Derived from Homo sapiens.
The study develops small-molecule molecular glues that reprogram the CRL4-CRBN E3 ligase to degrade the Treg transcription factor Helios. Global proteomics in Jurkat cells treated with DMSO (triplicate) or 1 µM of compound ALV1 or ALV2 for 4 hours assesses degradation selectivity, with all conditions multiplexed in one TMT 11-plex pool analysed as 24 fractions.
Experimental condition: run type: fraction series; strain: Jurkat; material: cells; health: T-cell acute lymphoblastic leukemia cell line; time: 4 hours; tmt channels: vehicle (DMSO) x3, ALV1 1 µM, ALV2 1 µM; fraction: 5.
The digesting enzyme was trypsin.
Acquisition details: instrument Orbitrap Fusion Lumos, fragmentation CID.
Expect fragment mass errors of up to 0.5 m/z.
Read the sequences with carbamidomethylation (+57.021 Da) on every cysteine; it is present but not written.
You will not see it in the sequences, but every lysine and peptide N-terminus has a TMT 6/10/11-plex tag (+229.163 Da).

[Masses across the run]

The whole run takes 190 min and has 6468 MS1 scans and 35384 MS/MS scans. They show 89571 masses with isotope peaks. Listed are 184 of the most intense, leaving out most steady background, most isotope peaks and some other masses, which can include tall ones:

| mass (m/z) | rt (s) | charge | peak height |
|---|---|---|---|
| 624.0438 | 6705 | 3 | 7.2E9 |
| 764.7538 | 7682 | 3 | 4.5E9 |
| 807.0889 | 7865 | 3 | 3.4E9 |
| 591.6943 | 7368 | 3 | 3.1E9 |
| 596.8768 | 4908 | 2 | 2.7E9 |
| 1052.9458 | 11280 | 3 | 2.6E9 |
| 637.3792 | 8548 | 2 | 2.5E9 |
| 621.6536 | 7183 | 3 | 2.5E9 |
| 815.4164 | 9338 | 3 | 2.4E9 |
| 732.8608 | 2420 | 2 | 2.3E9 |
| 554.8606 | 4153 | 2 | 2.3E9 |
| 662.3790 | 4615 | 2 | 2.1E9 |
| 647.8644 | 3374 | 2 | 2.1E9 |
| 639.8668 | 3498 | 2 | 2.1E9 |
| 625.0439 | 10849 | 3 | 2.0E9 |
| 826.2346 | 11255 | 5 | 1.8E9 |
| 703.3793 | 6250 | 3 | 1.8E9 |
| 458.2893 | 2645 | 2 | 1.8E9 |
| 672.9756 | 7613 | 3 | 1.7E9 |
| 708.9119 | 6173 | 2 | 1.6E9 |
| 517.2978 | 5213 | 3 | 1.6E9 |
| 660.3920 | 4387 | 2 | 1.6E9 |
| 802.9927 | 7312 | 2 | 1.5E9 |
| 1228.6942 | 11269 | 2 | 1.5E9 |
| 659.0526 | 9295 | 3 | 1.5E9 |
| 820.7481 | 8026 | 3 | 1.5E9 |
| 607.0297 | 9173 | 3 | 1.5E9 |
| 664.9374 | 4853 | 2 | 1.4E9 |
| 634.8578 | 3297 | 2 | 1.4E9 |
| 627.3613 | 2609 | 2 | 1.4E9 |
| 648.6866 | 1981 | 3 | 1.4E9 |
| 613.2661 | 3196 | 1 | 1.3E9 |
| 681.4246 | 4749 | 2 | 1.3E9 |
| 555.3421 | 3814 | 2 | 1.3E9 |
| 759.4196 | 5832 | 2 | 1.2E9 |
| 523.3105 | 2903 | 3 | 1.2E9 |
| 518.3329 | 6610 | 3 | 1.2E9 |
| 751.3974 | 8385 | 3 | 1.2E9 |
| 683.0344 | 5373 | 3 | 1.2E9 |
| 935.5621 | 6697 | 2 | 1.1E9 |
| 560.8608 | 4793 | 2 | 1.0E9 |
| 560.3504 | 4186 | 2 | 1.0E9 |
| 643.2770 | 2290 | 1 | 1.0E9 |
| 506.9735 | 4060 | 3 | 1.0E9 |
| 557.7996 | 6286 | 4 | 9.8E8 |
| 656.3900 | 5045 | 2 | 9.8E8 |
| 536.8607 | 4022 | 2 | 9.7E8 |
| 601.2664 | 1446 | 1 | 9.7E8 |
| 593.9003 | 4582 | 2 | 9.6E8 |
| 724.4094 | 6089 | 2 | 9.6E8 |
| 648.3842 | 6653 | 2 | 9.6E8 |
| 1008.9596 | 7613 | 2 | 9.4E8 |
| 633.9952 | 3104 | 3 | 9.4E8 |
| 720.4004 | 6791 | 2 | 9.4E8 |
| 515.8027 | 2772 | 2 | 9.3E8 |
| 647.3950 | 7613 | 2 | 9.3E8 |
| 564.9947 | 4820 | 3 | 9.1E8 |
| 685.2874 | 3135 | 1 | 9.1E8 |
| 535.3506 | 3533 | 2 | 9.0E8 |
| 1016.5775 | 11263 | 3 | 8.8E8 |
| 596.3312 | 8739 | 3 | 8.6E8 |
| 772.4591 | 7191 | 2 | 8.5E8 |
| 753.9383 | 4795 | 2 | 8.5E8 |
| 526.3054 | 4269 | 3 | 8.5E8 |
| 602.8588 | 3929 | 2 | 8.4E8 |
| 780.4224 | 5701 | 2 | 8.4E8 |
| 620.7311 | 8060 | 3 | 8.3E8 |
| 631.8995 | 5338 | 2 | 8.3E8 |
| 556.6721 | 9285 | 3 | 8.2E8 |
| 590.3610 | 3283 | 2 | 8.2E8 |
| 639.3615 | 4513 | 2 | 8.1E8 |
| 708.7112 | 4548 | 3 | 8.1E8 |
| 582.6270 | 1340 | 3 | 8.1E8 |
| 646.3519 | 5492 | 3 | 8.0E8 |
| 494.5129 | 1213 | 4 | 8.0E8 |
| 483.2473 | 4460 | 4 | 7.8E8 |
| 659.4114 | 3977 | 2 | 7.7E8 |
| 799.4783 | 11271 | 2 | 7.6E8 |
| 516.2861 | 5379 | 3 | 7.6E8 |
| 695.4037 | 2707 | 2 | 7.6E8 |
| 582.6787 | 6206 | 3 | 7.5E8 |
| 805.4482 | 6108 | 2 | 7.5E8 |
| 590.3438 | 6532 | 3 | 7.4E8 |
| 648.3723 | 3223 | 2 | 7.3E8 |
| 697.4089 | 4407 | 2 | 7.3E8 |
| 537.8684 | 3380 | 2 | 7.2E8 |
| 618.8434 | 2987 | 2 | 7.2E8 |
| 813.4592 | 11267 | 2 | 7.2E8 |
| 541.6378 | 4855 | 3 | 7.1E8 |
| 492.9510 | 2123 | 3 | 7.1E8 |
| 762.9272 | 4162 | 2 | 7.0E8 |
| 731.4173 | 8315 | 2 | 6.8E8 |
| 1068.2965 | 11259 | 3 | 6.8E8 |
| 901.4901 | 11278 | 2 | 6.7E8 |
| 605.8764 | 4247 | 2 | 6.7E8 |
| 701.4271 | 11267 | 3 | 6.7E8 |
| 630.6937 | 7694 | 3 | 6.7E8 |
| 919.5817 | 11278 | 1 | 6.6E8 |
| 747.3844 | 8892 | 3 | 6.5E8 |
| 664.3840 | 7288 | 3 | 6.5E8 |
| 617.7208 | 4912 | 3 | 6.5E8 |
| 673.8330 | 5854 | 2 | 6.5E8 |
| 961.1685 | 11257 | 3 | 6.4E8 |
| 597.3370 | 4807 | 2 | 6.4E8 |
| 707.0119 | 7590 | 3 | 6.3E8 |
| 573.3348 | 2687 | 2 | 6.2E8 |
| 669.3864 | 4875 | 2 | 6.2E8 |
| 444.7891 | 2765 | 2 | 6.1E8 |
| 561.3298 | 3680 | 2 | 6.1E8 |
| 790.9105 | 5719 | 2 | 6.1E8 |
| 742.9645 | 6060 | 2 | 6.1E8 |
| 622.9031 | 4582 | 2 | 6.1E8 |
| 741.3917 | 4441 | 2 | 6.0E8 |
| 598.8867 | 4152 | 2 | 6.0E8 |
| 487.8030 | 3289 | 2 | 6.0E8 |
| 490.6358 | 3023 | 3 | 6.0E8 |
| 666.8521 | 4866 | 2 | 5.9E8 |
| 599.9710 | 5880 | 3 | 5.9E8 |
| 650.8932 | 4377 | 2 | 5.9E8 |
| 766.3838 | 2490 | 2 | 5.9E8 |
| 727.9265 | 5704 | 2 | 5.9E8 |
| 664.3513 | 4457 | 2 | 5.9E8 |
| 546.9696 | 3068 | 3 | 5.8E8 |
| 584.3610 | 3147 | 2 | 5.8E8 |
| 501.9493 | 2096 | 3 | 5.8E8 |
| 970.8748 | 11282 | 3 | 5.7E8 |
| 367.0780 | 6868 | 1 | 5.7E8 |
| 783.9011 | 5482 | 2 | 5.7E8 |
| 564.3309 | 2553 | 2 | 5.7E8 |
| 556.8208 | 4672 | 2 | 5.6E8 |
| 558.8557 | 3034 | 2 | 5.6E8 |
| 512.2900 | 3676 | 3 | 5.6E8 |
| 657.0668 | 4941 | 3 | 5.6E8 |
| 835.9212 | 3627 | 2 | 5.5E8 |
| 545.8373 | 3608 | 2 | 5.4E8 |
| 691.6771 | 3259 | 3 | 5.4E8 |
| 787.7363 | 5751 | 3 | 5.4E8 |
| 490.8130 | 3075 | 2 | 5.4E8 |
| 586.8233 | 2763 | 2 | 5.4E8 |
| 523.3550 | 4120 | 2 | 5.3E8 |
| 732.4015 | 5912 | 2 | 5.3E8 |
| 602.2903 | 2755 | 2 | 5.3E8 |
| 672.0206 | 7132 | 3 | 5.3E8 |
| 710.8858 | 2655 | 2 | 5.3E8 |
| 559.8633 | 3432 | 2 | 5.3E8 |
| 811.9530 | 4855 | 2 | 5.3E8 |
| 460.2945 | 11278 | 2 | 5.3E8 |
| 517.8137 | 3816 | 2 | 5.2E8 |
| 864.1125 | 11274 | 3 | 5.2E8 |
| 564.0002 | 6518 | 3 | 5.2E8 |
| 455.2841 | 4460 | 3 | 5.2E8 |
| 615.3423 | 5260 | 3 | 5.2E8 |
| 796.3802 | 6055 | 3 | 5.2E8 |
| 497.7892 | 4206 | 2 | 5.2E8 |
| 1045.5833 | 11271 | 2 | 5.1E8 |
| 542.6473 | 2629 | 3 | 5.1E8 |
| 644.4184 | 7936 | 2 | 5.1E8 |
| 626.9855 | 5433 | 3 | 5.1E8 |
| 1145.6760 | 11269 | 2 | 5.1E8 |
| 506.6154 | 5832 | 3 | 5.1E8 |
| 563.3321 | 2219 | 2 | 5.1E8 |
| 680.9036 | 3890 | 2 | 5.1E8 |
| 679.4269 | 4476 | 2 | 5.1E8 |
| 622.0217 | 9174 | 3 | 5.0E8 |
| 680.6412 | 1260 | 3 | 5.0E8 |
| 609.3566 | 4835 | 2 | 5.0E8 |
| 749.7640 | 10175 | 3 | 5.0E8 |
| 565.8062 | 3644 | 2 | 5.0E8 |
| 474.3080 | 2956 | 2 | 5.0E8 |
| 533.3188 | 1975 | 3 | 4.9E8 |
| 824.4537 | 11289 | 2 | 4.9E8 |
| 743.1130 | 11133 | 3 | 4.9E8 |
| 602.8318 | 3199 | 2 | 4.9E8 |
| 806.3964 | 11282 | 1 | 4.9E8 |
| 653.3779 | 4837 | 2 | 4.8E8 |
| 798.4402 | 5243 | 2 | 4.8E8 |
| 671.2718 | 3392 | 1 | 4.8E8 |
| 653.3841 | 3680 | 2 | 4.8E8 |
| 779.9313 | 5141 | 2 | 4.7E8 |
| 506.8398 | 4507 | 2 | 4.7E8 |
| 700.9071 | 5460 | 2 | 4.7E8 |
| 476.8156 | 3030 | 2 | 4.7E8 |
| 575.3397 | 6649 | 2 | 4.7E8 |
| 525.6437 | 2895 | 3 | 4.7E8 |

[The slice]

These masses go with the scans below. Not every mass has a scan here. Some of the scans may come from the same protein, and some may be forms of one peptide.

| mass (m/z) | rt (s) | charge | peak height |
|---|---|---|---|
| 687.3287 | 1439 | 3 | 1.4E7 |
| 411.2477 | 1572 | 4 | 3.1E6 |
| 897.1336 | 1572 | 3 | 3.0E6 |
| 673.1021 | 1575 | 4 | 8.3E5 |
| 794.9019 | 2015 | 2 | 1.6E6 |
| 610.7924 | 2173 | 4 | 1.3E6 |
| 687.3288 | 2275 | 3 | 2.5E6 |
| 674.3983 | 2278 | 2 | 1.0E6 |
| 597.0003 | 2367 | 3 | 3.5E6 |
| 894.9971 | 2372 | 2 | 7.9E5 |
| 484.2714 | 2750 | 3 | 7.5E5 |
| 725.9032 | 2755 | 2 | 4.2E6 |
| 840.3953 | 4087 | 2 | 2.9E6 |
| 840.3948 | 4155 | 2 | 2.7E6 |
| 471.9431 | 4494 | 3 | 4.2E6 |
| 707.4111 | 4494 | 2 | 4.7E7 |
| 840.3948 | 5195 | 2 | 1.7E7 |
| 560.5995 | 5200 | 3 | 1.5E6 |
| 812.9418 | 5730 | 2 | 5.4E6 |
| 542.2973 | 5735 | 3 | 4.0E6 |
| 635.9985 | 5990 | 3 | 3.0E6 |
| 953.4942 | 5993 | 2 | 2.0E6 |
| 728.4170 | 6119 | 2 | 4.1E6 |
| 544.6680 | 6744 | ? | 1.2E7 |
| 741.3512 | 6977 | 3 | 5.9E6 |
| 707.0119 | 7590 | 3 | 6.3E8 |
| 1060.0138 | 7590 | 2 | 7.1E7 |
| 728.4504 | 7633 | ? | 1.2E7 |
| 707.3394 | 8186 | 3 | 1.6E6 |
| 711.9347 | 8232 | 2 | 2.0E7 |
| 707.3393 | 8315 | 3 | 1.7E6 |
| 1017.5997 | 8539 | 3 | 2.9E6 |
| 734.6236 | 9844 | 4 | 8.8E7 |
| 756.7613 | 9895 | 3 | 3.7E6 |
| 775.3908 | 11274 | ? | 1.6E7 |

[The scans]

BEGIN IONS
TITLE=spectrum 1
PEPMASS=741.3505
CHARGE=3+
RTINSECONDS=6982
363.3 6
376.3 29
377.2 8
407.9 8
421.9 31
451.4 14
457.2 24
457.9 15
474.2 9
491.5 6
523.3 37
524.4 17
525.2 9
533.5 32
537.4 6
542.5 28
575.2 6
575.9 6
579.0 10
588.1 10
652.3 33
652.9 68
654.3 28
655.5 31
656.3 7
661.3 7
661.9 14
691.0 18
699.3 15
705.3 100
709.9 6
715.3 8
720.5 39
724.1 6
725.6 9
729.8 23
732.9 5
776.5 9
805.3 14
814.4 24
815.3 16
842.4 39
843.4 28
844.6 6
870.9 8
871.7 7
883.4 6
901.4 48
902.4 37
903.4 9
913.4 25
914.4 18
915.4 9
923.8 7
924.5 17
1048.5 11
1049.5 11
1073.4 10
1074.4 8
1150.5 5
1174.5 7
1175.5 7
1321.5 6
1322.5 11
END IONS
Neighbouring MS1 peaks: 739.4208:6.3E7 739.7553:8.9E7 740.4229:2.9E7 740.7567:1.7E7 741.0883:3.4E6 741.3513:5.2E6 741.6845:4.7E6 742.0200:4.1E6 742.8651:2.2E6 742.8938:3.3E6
Assigned peaks: 376.3: y1 | 377.2: y1 iso1 | 407.9: y4++ | 421.9: b6++ | 451.4: y5++ | 457.2: b7++ | 474.2: b2 | 523.3: y2 | 524.4: y2 iso1 | 537.4: b8++ | 575.2: y7++ | 579.0: b9-H2O++ | 588.1: b9++ | 652.3: b10-H2O++ | 654.3: y3 | 655.5: y8++ | 661.3: b10++ | 691.0: y9++ | 715.3: a5 | 814.4: y4 | 815.3: y4 iso1 | 842.4: b6 | 843.4: b6 iso1 | 883.4: y5-H2O | 901.4: y5 | 913.4: b7 | 914.4: b7 iso1 | 1048.5: y6 | 1073.4: b8 | 1074.4: b8 iso1 | 1174.5: b9 | 1321.5: b10
Candidate: EDPTAVACTFSCMM(ox)K
Estimated probability: 95%

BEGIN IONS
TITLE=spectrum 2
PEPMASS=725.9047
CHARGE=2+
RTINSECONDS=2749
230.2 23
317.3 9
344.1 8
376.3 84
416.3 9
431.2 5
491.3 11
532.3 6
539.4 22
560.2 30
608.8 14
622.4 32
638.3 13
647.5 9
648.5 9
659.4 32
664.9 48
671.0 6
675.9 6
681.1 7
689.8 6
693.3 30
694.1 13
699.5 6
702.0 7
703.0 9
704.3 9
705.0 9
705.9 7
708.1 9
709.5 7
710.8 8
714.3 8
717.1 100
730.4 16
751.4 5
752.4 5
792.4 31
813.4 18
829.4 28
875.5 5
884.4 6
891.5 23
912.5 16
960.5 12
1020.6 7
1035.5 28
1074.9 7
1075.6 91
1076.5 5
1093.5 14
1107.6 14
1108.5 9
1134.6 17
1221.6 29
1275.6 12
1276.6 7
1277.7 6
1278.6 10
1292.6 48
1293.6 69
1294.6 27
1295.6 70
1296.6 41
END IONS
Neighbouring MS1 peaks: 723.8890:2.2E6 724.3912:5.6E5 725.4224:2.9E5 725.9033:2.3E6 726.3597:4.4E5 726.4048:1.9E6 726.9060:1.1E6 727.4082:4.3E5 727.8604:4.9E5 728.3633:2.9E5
Assigned peaks: 344.1: b1 | 376.3: y1 | 431.2: b2 | 491.3: y2 | 532.3: a3 | 560.2: b3 | 622.4: y3 | 659.4: b4 | 704.3: y4-NH3 | 717.1: p-H2O++ | 730.4: b5 | 792.4: y5 | 829.4: b6 | 891.5: y6 | 960.5: b7 | 1020.6: y7 | 1075.6: b8 | 1076.5: b8 iso1 | 1107.6: y8 | 1108.5: y8 iso1
Candidate: NSEVAVMDK
Estimated probability: 99%

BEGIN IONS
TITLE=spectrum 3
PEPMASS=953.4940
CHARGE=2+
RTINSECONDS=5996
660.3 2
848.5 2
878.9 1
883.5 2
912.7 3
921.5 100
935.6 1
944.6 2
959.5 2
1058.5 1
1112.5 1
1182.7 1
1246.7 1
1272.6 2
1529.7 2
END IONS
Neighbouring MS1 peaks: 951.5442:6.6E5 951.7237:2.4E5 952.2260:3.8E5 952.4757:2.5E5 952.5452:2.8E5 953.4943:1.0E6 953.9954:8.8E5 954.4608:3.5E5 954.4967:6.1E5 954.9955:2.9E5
Assigned peaks: 660.3: y5 | 848.5: b5 | 1246.7: b9 | 1272.6: y11
Candidate: M(ox)QETLVGLELENER
Estimated probability: 90%

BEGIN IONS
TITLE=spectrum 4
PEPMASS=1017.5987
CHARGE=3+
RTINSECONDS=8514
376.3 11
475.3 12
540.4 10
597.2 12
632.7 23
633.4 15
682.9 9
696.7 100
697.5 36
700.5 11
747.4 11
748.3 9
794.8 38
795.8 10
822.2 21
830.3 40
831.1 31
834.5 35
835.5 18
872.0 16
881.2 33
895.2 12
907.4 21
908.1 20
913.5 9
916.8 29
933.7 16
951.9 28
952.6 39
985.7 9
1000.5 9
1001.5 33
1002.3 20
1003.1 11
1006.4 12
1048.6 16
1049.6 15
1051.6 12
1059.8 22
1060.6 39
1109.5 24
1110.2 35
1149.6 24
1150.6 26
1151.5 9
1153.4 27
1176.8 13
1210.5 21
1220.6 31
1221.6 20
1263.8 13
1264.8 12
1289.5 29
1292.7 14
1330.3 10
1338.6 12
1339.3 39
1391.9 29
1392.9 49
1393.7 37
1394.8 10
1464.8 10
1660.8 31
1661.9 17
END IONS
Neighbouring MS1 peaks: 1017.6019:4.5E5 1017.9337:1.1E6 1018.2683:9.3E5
Assigned peaks: 376.3: y1 | 475.3: y2 | 540.4: b6++ | 632.7: b8++ | 633.4: y4 | 696.7: b9++ or y12++ | 700.5: b2 | 747.4: y5 | 794.8: b11++ | 830.3: b12++ or y15++ | 834.5: y6 | 835.5: y6 iso1 | 872.0: b13-NH3++ or b13-H2O++ | 933.7: y7 | 951.9: b15++ | 1048.6: y8 | 1059.8: b17++ | 1109.5: b18++ | 1149.6: y9 | 1220.6: y10 | 1221.6: y10 iso1 | 1263.8: b8 | 1264.8: b8 iso1 | 1338.6: b23++ | 1391.9: b9 | 1392.9: y12 | 1393.7: y12 iso1
Candidate: LKPPANIAQPVATAATDVSNGTVK
Estimated probability: 99%

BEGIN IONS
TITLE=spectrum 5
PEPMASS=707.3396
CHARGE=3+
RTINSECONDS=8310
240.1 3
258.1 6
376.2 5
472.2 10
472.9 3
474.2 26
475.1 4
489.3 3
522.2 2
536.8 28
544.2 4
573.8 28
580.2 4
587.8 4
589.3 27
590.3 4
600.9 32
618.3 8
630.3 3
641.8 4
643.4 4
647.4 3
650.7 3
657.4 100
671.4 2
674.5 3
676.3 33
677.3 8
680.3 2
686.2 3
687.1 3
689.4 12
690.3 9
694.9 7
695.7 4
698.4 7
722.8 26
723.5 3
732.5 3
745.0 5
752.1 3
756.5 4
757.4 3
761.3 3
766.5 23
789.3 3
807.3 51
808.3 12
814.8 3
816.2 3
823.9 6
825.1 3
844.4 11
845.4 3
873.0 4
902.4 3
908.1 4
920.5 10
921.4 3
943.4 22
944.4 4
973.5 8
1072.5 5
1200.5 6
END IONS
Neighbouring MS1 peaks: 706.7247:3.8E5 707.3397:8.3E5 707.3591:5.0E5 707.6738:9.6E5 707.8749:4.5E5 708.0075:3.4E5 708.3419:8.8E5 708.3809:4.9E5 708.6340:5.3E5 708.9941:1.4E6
Assigned peaks: 472.2: b7++ | 474.2: y4 | 475.1: y4 iso1 | 536.8: b8++ | 589.3: y5 | 600.9: b9++ | 618.3: b4 | 657.4: b10++ | 676.3: y6 | 677.3: y6 iso1 | 722.8: b11++ | 766.5: b12++ | 789.3: y7-H2O | 807.3: y7 | 808.3: y7 iso1 | 823.9: b13++ | 844.4: b6 | 845.4: b6 iso1 | 908.1: b15++ | 920.5: y8 | 921.4: y8 iso1 | 943.4: b7 | 944.4: b7 iso1 | 973.5: b16++ | 1072.5: b8 | 1200.5: b9
Candidate: AMADPEVQ(deam)QIMSDPAMR
Estimated probability: 95%

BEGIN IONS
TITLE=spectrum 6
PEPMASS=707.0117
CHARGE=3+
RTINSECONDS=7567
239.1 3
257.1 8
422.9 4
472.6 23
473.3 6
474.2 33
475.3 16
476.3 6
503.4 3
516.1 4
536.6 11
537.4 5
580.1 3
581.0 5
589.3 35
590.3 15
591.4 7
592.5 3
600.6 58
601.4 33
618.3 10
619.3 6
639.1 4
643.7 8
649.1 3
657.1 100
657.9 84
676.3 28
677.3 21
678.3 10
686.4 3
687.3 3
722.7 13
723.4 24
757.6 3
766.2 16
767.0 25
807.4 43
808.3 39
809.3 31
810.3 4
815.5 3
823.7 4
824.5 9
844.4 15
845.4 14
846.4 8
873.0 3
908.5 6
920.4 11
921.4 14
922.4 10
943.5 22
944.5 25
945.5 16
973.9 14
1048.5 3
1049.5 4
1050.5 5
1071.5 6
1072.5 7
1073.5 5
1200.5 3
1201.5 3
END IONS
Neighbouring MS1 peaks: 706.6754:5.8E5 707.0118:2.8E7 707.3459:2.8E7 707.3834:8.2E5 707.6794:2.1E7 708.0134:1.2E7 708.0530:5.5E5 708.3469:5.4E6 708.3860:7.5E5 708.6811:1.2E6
Relative to scan 5, the neutral mass is about 0.98 Da lighter. Shared peaks include scan 5's b10++, b11++, b12++, y4, y5, y6, y7 and y8.
Assigned peaks: 474.2: y4 | 503.4: b3 | 536.6: b8++ | 589.3: y5 | 590.3: y5 iso1 | 600.6: b9++ | 618.3: b4 | 657.1: b10++ | 676.3: y6 | 722.7: b11++ | 766.2: b12++ | 807.4: y7 | 844.4: b6 or y15++ | 920.4: y8 | 943.5: b7 | 1048.5: y9 | 1071.5: b8
Candidate: AMADPEVQQIMSDPAMR
Estimated probability: 99%

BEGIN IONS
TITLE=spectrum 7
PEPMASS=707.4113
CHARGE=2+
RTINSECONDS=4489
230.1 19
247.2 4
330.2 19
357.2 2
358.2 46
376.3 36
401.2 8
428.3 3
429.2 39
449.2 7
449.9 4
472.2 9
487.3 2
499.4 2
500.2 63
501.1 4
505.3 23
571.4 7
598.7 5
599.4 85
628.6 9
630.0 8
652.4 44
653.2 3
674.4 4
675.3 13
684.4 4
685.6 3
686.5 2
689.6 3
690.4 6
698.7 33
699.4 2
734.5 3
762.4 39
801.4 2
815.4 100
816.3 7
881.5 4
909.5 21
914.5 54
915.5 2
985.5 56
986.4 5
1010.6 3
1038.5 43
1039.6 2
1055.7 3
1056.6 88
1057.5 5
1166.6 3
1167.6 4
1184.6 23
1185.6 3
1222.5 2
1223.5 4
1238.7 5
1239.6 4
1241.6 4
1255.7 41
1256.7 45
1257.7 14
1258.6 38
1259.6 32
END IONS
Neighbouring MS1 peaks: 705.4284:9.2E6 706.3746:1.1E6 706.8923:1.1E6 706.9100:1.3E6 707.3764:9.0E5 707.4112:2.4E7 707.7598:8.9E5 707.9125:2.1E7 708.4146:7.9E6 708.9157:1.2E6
Assigned peaks: 330.2: a1 | 358.2: b1 | 376.3: y1 | 401.2: a2 | 429.2: b2 | 472.2: a3 | 487.3: y2-H2O | 500.2: b3 | 501.1: b3 iso1 | 505.3: y2 | 571.4: a4 | 599.4: b4 | 652.4: y3 | 653.2: y3 iso1 | 698.7: p-H2O++ | 734.5: a5 | 762.4: b5 | 815.4: y4 | 816.3: y4 iso1 | 881.5: a6 | 909.5: b6 | 914.5: y5 | 915.5: y5 iso1 | 985.5: y6 | 986.4: y6 iso1 | 1010.6: a7 | 1038.5: b7 | 1056.6: y7 | 1057.5: y7 iso1
Candidate: QAAVYFEK
Estimated probability: 99%

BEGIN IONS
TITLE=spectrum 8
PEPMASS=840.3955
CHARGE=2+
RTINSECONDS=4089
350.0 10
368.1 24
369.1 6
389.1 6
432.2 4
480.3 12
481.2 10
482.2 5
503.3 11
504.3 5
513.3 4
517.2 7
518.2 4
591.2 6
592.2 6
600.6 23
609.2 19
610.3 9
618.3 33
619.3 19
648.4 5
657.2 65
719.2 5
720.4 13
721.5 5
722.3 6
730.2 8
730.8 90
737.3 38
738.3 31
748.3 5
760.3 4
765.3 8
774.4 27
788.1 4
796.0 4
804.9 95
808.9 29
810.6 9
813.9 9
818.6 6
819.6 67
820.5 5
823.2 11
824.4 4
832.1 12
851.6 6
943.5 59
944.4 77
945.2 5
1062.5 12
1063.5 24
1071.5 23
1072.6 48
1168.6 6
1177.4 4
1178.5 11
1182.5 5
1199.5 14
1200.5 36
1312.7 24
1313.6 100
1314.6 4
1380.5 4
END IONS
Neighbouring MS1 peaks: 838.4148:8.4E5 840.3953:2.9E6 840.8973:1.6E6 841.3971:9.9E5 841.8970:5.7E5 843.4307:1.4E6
Relative to scan 6, the neutral mass is about 439.24 Da lighter. Shared peaks include that scan's b3, b4, b7 and b8. Shifted by that mass: scan 6's y7 to 368.1 (y3 here), y8 to 481.2 (y4 here), y9 to 609.2 (y5 here).
Assigned peaks: 350.0: y3-H2O | 368.1: y3 | 369.1: y3 iso1 | 432.2: b2 | 481.2: y4 | 503.3: b3 | 504.3: b3 iso1 | 591.2: y5-H2O | 609.2: y5 | 610.3: y5 iso1 | 618.3: b4 | 719.2: y6-H2O | 737.3: y6 | 943.5: b7 | 1062.5: y9 | 1071.5: b8 | 1177.4: y10 | 1182.5: b9-NH3 | 1199.5: b9 | 1312.7: b10
Candidate: AMADPEVQQIM(ox)SD
Estimated probability: 99%

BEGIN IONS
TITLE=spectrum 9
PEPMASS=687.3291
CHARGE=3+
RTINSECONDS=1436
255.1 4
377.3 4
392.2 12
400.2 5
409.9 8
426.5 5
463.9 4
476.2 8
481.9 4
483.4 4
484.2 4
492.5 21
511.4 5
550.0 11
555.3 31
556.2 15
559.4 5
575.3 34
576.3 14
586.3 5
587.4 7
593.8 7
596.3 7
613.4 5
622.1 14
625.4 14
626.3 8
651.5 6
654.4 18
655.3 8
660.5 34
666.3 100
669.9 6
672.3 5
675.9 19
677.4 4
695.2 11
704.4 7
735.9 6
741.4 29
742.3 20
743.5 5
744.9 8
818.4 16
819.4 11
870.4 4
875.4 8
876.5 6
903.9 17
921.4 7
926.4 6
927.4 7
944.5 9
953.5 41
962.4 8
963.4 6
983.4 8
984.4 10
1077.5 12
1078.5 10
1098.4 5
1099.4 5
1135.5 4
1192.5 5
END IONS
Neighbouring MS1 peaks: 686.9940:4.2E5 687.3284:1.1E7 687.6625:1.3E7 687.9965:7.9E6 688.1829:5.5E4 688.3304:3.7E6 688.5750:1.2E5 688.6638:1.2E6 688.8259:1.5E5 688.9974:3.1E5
Assigned peaks: 255.1: y2 | 377.3: b1 | 392.2: y3 | 463.9: y8++ | 476.2: b2 | 492.5: y9++ | 550.0: y10++ | 555.3: y4 | 556.2: y4 iso1 | 575.3: b3 | 576.3: b3 iso1 | 596.3: b10++ | 622.1: y12++ | 654.4: y5 | 655.3: y5 iso1 | 660.5: b11++ | 672.3: b4-NH3 | 741.4: y6 | 818.4: b5 | 819.4: b5 iso1 | 875.4: b6 | 903.9: b15++ | 926.4: y8 | 962.4: b7 | 983.4: y9 | 1077.5: b8 | 1078.5: b8 iso1 | 1098.4: y10
Candidate: M(ox)VVNEGSDGGQSVYHVH
Estimated probability: 99%

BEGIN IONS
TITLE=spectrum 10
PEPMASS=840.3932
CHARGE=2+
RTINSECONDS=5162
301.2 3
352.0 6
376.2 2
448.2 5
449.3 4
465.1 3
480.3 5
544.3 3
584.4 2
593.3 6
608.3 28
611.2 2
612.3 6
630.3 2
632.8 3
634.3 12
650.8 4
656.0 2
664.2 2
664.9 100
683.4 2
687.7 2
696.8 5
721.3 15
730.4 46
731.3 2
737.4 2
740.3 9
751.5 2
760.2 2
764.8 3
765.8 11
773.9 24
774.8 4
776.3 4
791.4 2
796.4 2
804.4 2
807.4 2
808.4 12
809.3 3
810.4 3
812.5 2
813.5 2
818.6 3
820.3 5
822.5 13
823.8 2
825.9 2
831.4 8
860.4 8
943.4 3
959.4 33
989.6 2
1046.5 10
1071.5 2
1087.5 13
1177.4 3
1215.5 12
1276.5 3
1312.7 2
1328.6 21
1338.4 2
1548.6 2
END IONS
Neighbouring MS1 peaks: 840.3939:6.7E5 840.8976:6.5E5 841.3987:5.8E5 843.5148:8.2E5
Assigned peaks: 301.2: b1 | 352.0: y3 | 448.2: b2 | 465.1: y4 | 593.3: y5 | 634.3: b4 | 721.3: y6 | 731.3: b5 | 820.3: y7 | 831.4: p-H2O++ | 860.4: b6 | 959.4: b7 | 1046.5: y9 | 1087.5: b8 | 1215.5: b9 | 1328.6: b10
Candidate: AM(ox)ADPEVQQIMSD
Estimated probability: 99%

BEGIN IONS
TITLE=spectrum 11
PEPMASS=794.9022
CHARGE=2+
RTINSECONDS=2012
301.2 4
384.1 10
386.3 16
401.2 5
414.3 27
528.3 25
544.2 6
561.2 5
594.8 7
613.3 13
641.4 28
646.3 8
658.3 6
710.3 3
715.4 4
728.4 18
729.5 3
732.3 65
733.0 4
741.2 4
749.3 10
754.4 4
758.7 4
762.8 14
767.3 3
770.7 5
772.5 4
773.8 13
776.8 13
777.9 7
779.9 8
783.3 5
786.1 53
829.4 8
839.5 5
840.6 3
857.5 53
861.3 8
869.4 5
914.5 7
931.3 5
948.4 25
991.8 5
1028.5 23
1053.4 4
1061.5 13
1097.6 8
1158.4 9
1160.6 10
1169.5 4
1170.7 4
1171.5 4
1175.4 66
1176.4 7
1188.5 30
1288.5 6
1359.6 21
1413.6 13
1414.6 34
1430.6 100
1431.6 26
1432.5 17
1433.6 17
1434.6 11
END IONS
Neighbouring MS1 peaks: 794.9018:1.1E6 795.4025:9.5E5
Assigned peaks: no ion series assigned
Candidate: unassigned

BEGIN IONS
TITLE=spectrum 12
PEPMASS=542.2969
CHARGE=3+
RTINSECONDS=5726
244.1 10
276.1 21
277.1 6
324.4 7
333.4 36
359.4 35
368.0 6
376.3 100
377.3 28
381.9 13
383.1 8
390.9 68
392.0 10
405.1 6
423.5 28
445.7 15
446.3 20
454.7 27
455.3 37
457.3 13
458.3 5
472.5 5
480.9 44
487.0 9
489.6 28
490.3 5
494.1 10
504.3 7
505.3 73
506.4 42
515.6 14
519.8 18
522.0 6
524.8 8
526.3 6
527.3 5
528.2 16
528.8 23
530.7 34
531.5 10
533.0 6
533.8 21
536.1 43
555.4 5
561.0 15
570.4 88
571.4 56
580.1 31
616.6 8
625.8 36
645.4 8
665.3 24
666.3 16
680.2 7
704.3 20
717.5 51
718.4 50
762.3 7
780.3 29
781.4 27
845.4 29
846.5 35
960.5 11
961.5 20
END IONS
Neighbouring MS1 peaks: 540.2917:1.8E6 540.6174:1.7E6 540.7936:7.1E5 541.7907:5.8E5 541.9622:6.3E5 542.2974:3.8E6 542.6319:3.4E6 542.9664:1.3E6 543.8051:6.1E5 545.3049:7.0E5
Assigned peaks: 333.4: y3++ | 359.4: b4++ | 376.3: y1 | 377.3: y1 iso1 | 390.9: y4++ | 423.5: b5++ | 445.7: y5-H2O++ | 454.7: y5++ | 457.3: b2 | 458.3: b2 iso1 | 480.9: b6++ | 505.3: y2 | 528.2: y6++ | 561.0: b7++ | 570.4: b3 | 625.8: b8++ | 665.3: y3 | 717.5: b4 | 762.3: y4-H2O | 780.3: y4 | 845.4: b5 | 960.5: b6
Candidate: NLLFQDCEK
Estimated probability: 99%

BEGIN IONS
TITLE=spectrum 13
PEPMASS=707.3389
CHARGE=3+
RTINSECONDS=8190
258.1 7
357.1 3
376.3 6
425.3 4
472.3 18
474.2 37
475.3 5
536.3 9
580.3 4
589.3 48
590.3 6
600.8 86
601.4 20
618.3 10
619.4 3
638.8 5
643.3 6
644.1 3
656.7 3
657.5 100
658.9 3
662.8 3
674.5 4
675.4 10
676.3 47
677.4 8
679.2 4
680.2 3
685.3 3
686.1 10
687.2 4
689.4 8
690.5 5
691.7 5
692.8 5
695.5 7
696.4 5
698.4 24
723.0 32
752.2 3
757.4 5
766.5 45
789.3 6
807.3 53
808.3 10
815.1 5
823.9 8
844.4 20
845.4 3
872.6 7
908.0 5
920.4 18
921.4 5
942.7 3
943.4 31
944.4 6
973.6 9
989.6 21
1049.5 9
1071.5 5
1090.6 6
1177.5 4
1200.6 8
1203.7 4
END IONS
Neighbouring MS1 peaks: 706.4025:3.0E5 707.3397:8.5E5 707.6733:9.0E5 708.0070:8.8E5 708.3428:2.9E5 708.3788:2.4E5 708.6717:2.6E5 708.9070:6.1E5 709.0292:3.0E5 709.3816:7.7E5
Same precursor as scan 5, but 2 min earlier. A modification may sit on another residue here, which would move the fragments between the two sites. Shared peaks include that scan's b13++, b15++, b16++, y4, y5, y6, y7 and y8.
Assigned peaks: 472.3: b7++ | 474.2: y4 | 536.3: b8++ | 589.3: y5 | 600.8: b9++ | 618.3: b4 | 619.4: b4 iso1 | 638.8: y11++ | 657.5: b10++ | 676.3: y6 | 677.4: y6 iso1 | 698.4: b5-NH3 | 723.0: b11++ | 757.4: b12-H2O++ | 766.5: b12++ | 789.3: y7-H2O | 807.3: y7 | 808.3: y7 iso1 | 823.9: b13++ | 844.4: b6 | 845.4: b6 iso1 | 908.0: b15++ | 920.4: y8 | 921.4: y8 iso1 | 943.4: b7 | 944.4: b7 iso1 | 973.6: b16++ | 1049.5: y9 | 1071.5: b8 | 1177.5: y10 | 1200.6: b9
Candidate: AMADPEVQQ(deam)IMSDPAMR
Estimated probability: 98%

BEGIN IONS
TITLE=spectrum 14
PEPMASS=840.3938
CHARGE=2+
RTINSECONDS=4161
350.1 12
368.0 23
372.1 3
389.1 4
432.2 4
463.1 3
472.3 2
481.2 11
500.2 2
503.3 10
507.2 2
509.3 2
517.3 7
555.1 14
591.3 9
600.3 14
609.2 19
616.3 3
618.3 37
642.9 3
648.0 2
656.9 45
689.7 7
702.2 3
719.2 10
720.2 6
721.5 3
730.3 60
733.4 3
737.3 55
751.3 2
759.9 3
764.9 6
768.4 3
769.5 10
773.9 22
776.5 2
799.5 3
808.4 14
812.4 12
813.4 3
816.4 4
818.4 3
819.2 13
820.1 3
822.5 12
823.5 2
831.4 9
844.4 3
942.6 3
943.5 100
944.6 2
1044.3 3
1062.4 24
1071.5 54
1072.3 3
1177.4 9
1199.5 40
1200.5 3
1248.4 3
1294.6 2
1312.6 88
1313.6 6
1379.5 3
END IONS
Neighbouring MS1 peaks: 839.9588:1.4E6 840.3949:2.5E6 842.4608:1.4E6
Same precursor as scan 8. Recurring here: scan 8's b9, b10, y3, y4, y5, y6, y9 and y10.
Assigned peaks: 350.1: y3-H2O | 368.0: y3 | 432.2: b2 | 463.1: y4-H2O | 481.2: y4 | 503.3: b3 | 591.3: y5-H2O | 600.3: b4-H2O | 609.2: y5 | 618.3: b4 | 719.2: y6-H2O | 737.3: y6 | 816.4: a6 | 818.4: y7-H2O | 819.2: y7-NH3 | 820.1: y7-NH3 iso1 | 831.4: p-H2O++ | 844.4: b6 | 943.5: b7 | 944.6: b7 iso1 | 1062.4: y9 | 1071.5: b8 | 1072.3: b8 iso1 | 1177.4: y10 | 1199.5: b9 | 1200.5: b9 iso1 | 1248.4: y11 | 1294.6: b10-H2O | 1312.6: b10 | 1313.6: b10 iso1 | 1379.5: y12
Candidate: AMADPEVQQIM(ox)SD
Estimated probability: 99%

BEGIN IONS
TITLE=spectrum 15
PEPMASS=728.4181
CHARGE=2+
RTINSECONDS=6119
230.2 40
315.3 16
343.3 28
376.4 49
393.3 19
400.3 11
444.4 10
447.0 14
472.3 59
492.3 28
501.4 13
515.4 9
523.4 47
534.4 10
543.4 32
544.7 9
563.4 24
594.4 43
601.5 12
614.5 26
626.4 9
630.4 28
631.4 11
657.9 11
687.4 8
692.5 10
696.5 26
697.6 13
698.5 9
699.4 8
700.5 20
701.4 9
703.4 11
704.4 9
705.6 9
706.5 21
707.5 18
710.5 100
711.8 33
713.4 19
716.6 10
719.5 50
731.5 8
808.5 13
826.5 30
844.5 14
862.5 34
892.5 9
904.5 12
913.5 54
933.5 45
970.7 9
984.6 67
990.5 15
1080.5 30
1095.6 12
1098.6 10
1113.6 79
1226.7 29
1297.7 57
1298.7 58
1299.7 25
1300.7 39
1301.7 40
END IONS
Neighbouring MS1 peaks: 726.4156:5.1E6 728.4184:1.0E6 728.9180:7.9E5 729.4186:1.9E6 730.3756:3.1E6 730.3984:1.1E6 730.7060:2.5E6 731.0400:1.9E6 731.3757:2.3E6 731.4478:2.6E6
Assigned peaks: 315.3: a1 | 343.3: b1 | 376.4: y1 | 444.4: a2 | 472.3: b2 | 515.4: a3 | 523.4: y2 | 543.4: b3 | 594.4: y3 | 630.4: b4 | 631.4: b4 iso1 | 713.4: b5-H2O | 719.5: p-H2O++ | 731.5: b5 | 808.5: y5-H2O | 826.5: y5 | 844.5: b6-H2O | 862.5: b6 | 913.5: y6 | 933.5: b7 | 984.6: y7 | 1080.5: b8 | 1095.6: y8-H2O | 1113.6: y8
Candidate: IQ(deam)ASTMAFK
Estimated probability: 99%

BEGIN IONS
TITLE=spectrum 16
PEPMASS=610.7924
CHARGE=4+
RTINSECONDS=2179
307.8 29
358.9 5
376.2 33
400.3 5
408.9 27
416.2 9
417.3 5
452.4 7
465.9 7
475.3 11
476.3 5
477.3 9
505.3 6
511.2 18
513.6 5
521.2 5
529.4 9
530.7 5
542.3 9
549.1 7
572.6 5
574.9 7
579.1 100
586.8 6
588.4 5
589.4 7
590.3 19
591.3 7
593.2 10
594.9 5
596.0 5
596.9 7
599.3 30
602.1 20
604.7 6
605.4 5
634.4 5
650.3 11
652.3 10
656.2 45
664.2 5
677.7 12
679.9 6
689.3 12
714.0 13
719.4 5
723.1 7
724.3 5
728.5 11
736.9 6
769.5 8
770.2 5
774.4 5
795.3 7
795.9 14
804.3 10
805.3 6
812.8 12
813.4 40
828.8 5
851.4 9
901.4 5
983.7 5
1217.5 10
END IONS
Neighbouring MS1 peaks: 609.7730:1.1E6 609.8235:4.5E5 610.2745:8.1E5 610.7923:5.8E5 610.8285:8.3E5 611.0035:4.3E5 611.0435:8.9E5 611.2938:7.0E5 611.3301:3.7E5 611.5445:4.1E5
Assigned peaks: 376.2: y1 | 408.9: y5++ | 452.4: y6++ | 475.3: y2 | 476.3: y2 iso1 | 521.2: b2 | 542.3: b11+++ | 590.3: y3 | 591.3: y3 iso1 | 652.3: b3 | 656.2: y9++ or b14+++ | 689.3: b15+++ | 714.0: y10++ | 719.4: y4 | 769.5: b10++ | 795.3: y11++ | 804.3: b11-NH3++ or b11-H2O++ | 812.8: b11++ | 851.4: b5 | 983.7: b14++
Candidate: CMMAQYN(deam)RHDSPEDVK
Estimated probability: 90%

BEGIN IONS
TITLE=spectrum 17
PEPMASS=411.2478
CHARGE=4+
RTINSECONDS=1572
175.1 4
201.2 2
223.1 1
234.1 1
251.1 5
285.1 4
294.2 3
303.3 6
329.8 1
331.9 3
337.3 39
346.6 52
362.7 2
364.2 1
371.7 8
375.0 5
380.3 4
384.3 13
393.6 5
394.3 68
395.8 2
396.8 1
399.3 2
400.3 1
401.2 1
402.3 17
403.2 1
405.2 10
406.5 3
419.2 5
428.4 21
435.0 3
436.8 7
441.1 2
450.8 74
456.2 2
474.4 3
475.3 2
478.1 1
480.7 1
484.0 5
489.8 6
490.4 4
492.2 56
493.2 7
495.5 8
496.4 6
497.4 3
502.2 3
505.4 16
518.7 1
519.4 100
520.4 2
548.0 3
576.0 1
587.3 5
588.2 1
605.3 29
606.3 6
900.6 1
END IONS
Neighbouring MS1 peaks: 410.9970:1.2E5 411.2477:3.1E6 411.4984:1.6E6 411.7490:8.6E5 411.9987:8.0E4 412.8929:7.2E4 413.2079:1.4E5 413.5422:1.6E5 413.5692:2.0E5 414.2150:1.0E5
Assigned peaks: 175.1: y1 | 303.3: y5++ | 346.6: b5+++ or y9-H2O+++ | 371.7: y6++ | 384.3: b6+++ | 394.3: b3++ | 405.2: y3 | 428.4: y7++ | 450.8: b4++ | 492.2: y4 | 493.2: y4 iso1 | 519.4: b5++ | 605.3: y5 | 606.3: y5 iso1
Candidate: KAELHLSTER
Estimated probability: 99%

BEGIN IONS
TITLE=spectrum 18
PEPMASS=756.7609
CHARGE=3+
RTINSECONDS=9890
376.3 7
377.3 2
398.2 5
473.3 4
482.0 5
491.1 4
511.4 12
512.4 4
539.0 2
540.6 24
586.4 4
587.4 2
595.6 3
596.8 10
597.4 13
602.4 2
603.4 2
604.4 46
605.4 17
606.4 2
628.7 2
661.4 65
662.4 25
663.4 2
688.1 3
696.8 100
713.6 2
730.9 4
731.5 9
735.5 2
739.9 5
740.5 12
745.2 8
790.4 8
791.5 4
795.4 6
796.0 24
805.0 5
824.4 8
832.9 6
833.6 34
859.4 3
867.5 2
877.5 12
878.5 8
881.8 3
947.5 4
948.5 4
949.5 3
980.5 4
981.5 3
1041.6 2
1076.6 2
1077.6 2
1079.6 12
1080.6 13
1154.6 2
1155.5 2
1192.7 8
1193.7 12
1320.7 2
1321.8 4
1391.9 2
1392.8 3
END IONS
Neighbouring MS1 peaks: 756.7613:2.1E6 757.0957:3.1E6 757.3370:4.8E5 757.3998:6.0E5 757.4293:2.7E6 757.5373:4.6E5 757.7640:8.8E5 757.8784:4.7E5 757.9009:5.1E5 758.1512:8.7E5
Assigned peaks: 376.3: y1 | 377.3: y1 iso1 | 398.2: b2 | 511.4: b3 | 512.4: b3 iso1 | 540.6: b9++ | 595.6: y9++ | 596.8: b10++ | 604.4: y3 | 605.4: y3 iso1 | 661.4: y4 | 662.4: y4 iso1 | 696.8: b12++ | 730.9: b13-H2O++ | 739.9: b13++ | 745.2: y12++ | 790.4: y5 | 791.5: y5 iso1 | 859.4: y6-H2O | 867.5: b7 | 877.5: y6 | 878.5: y6 iso1 | 980.5: b8 | 981.5: b8 iso1 | 1079.6: b9 | 1192.7: b10 | 1320.7: b11 | 1391.9: b12
Candidate: PALPDGSLVIQASEGPMK
Estimated probability: 99%

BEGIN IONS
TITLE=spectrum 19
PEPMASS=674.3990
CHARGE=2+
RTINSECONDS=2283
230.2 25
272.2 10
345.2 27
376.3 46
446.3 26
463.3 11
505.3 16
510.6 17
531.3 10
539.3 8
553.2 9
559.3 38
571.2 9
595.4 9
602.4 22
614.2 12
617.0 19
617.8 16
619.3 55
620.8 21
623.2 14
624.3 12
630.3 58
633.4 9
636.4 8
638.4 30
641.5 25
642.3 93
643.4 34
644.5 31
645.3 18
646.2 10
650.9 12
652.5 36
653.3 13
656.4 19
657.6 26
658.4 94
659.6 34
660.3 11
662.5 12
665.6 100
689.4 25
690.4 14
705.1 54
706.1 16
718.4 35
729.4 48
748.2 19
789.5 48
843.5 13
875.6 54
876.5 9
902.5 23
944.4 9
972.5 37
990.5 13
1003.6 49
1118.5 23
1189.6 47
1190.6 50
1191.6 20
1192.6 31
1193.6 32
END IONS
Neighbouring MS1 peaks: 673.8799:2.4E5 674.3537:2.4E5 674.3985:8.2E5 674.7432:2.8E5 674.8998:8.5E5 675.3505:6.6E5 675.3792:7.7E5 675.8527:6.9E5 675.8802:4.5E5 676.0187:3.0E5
Assigned peaks: 345.2: b1 | 376.3: y1 | 446.3: b2 | 505.3: y2 | 531.3: a3 | 559.3: b3 | 602.4: a4 or y3-NH3 | 619.3: y3 | 630.3: b4 | 665.6: p-H2O++ | 718.4: y4 | 729.4: b5 | 789.5: y5 | 843.5: b6 | 902.5: y6 | 972.5: b7 | 1003.6: y7
Candidate: DTLAVNEK
Estimated probability: 99%

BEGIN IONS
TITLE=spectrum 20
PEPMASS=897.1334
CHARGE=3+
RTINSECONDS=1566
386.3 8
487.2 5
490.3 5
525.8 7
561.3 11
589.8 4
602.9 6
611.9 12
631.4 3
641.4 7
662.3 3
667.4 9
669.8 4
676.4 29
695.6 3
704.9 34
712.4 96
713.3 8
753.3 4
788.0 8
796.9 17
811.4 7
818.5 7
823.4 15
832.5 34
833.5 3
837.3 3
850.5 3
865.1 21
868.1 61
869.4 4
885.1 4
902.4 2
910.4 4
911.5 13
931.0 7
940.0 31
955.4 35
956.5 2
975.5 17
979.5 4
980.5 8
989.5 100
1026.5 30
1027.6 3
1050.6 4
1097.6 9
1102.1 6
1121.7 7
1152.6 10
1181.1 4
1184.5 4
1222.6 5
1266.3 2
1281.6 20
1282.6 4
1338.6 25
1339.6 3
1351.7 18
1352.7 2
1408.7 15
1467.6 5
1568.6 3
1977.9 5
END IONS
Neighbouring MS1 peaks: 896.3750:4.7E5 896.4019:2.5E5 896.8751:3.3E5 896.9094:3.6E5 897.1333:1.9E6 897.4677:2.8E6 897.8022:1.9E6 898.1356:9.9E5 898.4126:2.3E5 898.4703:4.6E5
Assigned peaks: 386.3: b1 or y4 | 487.2: y5 | 490.3: b7++ | 525.8: b8++ | 561.3: b9++ | 611.9: b10++ | 641.4: y14++ | 667.4: b11-H2O++ | 669.8: y15++ | 676.4: b11++ | 704.9: b12++ | 712.4: y7 | 713.3: y7 iso1 | 753.3: b13++ | 788.0: b14-H2O++ | 796.9: b14++ | 811.4: y8 | 823.4: b15-H2O++ | 832.5: b15++ | 850.5: b6 | 868.1: b16++ | 902.4: b17-H2O++ | 911.5: b17++ or y20-H2O++ | 931.0: b18-H2O++ | 940.0: b18++ | 955.4: y10 | 956.5: y10 iso1 | 975.5: y21-H2O++ | 979.5: b7 | 980.5: b19-H2O++ | 989.5: b19++ | 1026.5: y11 | 1027.6: y11 iso1 | 1050.6: b8 | 1097.6: y12 | 1102.1: b21++ | 1121.7: b9 | 1152.6: y25++ or b22++ | 1181.1: b23++ | 1184.5: y13 | 1222.6: b10 | 1281.6: y14 | 1282.6: y14 iso1 | 1338.6: y15 | 1339.6: y15 iso1 | 1351.7: b11 | 1352.7: b11 iso1 | 1408.7: b12 | 1467.6: y16 | 1568.6: y17 | 1977.9: b19
Candidate: RPAPAQEAATEGPSAASGVPQTGPGR
Estimated probability: 99%

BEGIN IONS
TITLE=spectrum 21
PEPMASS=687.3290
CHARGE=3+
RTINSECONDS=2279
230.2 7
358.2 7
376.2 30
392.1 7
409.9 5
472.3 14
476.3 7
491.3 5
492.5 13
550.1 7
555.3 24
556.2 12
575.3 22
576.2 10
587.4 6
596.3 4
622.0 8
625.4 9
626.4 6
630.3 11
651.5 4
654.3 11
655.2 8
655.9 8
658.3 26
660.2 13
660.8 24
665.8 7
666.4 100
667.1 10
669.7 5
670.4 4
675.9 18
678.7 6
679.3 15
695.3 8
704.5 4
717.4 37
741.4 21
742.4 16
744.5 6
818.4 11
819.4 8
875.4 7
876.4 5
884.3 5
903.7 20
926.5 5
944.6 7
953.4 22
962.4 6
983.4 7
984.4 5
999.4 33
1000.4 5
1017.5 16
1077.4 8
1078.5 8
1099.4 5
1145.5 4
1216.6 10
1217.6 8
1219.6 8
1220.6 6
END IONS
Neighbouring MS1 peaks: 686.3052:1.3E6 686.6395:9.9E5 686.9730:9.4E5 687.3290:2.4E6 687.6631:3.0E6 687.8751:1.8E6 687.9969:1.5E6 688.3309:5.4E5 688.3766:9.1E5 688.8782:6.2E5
Same precursor as scan 9, but 14 min later. Recurring here: scan 9's y3, y4, y5, y6, y8, y9, y9++ and y12++.
Assigned peaks: 392.1: y3 | 476.3: b2 | 492.5: y9++ | 555.3: y4 | 556.2: y4 iso1 | 575.3: b3 | 576.2: b3 iso1 | 587.4: b10-H2O++ | 596.3: b10++ | 622.0: y12++ | 654.3: y5 | 660.8: b11++ | 695.3: b12-H2O++ or b12-NH3++ | 741.4: y6 | 744.5: b13-H2O++ | 818.4: b5 | 875.4: b6 | 903.7: b15++ | 926.5: y8 | 953.4: b16++ | 962.4: b7 | 983.4: y9 | 984.4: y9 iso1 | 1077.4: b8
Candidate: M(ox)VVNEGSDGGQSVYHVH
Estimated probability: 99%

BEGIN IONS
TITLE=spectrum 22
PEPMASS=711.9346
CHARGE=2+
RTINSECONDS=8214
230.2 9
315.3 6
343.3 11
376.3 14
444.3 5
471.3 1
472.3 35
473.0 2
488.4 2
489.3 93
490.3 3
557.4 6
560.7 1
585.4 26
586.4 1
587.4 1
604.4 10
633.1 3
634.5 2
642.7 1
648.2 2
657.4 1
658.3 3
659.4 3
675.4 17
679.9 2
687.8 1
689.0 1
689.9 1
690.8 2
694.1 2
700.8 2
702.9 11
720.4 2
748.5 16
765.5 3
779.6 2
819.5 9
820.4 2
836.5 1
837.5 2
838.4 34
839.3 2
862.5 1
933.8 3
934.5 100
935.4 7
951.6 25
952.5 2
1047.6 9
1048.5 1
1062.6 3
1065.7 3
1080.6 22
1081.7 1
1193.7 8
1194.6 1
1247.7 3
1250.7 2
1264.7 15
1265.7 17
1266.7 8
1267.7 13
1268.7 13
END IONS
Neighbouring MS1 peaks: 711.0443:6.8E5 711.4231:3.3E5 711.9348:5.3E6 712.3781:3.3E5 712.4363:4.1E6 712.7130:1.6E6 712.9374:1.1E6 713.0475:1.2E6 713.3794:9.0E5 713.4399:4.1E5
Assigned peaks: 315.3: a1 | 343.3: b1 | 376.3: y1 | 444.3: a2 | 472.3: b2 | 489.3: y2 | 490.3: y2 iso1 | 557.4: a3 | 585.4: b3 | 604.4: y3 | 658.3: y4-NH3 | 675.4: y4 | 702.9: p-H2O++ | 748.5: b4 | 819.5: b5 | 838.4: y5 | 839.3: y5 iso1 | 934.5: b6 | 935.4: b6 iso1 | 951.6: y6 | 952.5: y6 iso1 | 1047.6: b7 | 1048.5: b7 iso1 | 1062.6: y7-H2O | 1080.6: y7 | 1081.7: y7 iso1
Candidate: LEIYADLK
Estimated probability: 99%

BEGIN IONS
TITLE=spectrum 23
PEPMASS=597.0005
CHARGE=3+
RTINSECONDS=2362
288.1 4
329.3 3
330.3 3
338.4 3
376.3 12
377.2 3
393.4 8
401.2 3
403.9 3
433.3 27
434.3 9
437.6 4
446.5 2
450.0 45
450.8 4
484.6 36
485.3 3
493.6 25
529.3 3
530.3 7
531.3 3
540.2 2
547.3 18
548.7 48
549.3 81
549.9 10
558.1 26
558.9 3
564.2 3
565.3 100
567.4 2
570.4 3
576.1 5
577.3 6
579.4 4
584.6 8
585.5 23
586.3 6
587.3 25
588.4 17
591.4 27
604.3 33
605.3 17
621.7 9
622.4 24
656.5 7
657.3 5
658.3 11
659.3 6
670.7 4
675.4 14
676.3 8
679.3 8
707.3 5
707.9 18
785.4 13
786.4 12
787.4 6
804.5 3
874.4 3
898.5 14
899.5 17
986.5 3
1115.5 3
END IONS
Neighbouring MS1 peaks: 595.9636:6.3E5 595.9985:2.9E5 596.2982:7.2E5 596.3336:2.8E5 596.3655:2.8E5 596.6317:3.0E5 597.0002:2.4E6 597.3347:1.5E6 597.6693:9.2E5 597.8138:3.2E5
Assigned peaks: 376.3: y1 | 377.2: y1 iso1 | 393.4: b6++ | 433.3: y2 | 434.3: y2 iso1 | 446.5: y7++ | 450.0: b7++ | 484.6: b8-H2O++ | 493.6: b8++ or y8-H2O++ | 529.3: y3-H2O | 530.3: y3-NH3 | 531.3: y3-NH3 iso1 | 547.3: y3 | 549.3: b9-H2O++ | 587.3: y4-NH3 | 591.4: p-H2O+++ | 604.3: y4 | 605.3: y4 iso1 | 621.7: b11++ | 656.5: b5 | 658.3: y5-NH3 | 675.4: y5 | 676.3: y5 iso1 | 785.4: b6 | 804.5: y6 | 874.4: y7-NH3 | 898.5: b7 | 986.5: y8-H2O
Candidate: AVQGAELSEAGNGK
Estimated probability: 99%

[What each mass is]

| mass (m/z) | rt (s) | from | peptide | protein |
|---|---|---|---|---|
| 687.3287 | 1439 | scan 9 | M(ox)VVNEGSDGGQSVYHVH | HINT1 |
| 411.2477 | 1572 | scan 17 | KAELHLSTER | HAUS1 |
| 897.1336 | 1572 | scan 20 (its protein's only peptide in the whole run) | RPAPAQEAATEGPSAASGVPQTGPGR | MAGED4 (rests on one peptide) |
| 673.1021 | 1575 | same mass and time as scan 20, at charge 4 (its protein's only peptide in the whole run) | RPAPAQEAATEGPSAASGVPQTGPGR | MAGED4 (rests on one peptide) |
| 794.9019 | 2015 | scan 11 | no label | - |
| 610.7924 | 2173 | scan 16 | CMMAQYN(deam)RHDSPEDVK | STIP1 |
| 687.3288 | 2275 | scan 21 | M(ox)VVNEGSDGGQSVYHVH | HINT1 |
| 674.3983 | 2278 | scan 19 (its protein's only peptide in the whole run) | DTLAVNEK | SETD2 (rests on one peptide) |
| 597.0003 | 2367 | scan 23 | AVQGAELSEAGNGK | ZZEF1 |
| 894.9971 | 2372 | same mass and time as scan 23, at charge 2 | AVQGAELSEAGNGK | ZZEF1 |
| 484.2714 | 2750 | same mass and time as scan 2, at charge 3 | NSEVAVMDK | TP53BP2 |
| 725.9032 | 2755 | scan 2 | NSEVAVMDK | TP53BP2 |
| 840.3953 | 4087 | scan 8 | AMADPEVQQIM(ox)SD | STIP1 |
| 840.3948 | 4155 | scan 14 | AMADPEVQQIM(ox)SD | STIP1 |
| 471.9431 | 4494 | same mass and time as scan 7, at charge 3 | QAAVYFEK | STIP1 |
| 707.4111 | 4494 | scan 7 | QAAVYFEK | STIP1 |
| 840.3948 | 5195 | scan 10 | AM(ox)ADPEVQQIMSD | STIP1 |
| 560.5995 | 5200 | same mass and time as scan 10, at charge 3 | AM(ox)ADPEVQQIMSD | STIP1 |
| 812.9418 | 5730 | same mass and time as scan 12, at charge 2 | NLLFQDCEK | CKAP2 |
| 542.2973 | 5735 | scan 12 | NLLFQDCEK | CKAP2 |
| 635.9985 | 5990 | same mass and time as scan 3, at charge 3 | M(ox)QETLVGLELENER | MAD1L1 |
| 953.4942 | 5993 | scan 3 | M(ox)QETLVGLELENER | MAD1L1 |
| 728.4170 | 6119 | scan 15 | IQ(deam)ASTMAFK | TAGLN2 |
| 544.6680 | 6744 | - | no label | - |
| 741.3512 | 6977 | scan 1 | EDPTAVACTFSCMM(ox)K | COPG1 |
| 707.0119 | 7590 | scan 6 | AMADPEVQQIMSDPAMR | STIP1 |
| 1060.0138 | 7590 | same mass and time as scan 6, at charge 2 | AMADPEVQQIMSDPAMR | STIP1 |
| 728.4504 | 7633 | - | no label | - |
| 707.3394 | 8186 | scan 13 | AMADPEVQQ(deam)IMSDPAMR | STIP1 |
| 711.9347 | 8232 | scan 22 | LEIYADLK | SBNO1 |
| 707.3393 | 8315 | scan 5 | AMADPEVQ(deam)QIMSDPAMR | STIP1 |
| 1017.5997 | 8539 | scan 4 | LKPPANIAQPVATAATDVSNGTVK | SBNO1 |
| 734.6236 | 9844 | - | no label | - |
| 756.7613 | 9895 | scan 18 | PALPDGSLVIQASEGPMK | TP53BP2 |
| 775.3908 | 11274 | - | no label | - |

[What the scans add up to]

- Scans 2 and 18: 2 peptides of Apoptosis-stimulating of p53 protein 2 (TP53BP2, Q13625). These scans cover residues 295-303 and 369-386 of its 1128 residues.
- Scans 4 and 22: 2 peptides of Protein strawberry notch homolog 1 (SBNO1, A3KN83). These scans cover residues 169-192 and 1244-1251 of its 1393 residues.
- Scans 5, 6, 7, 8, 10, 13, 14 and 16: 4 peptides of Stress-induced-phosphoprotein 1 (STIP1, P31948). These scans cover residues 265-272, 471-486 and 489-505 of its 543 residues.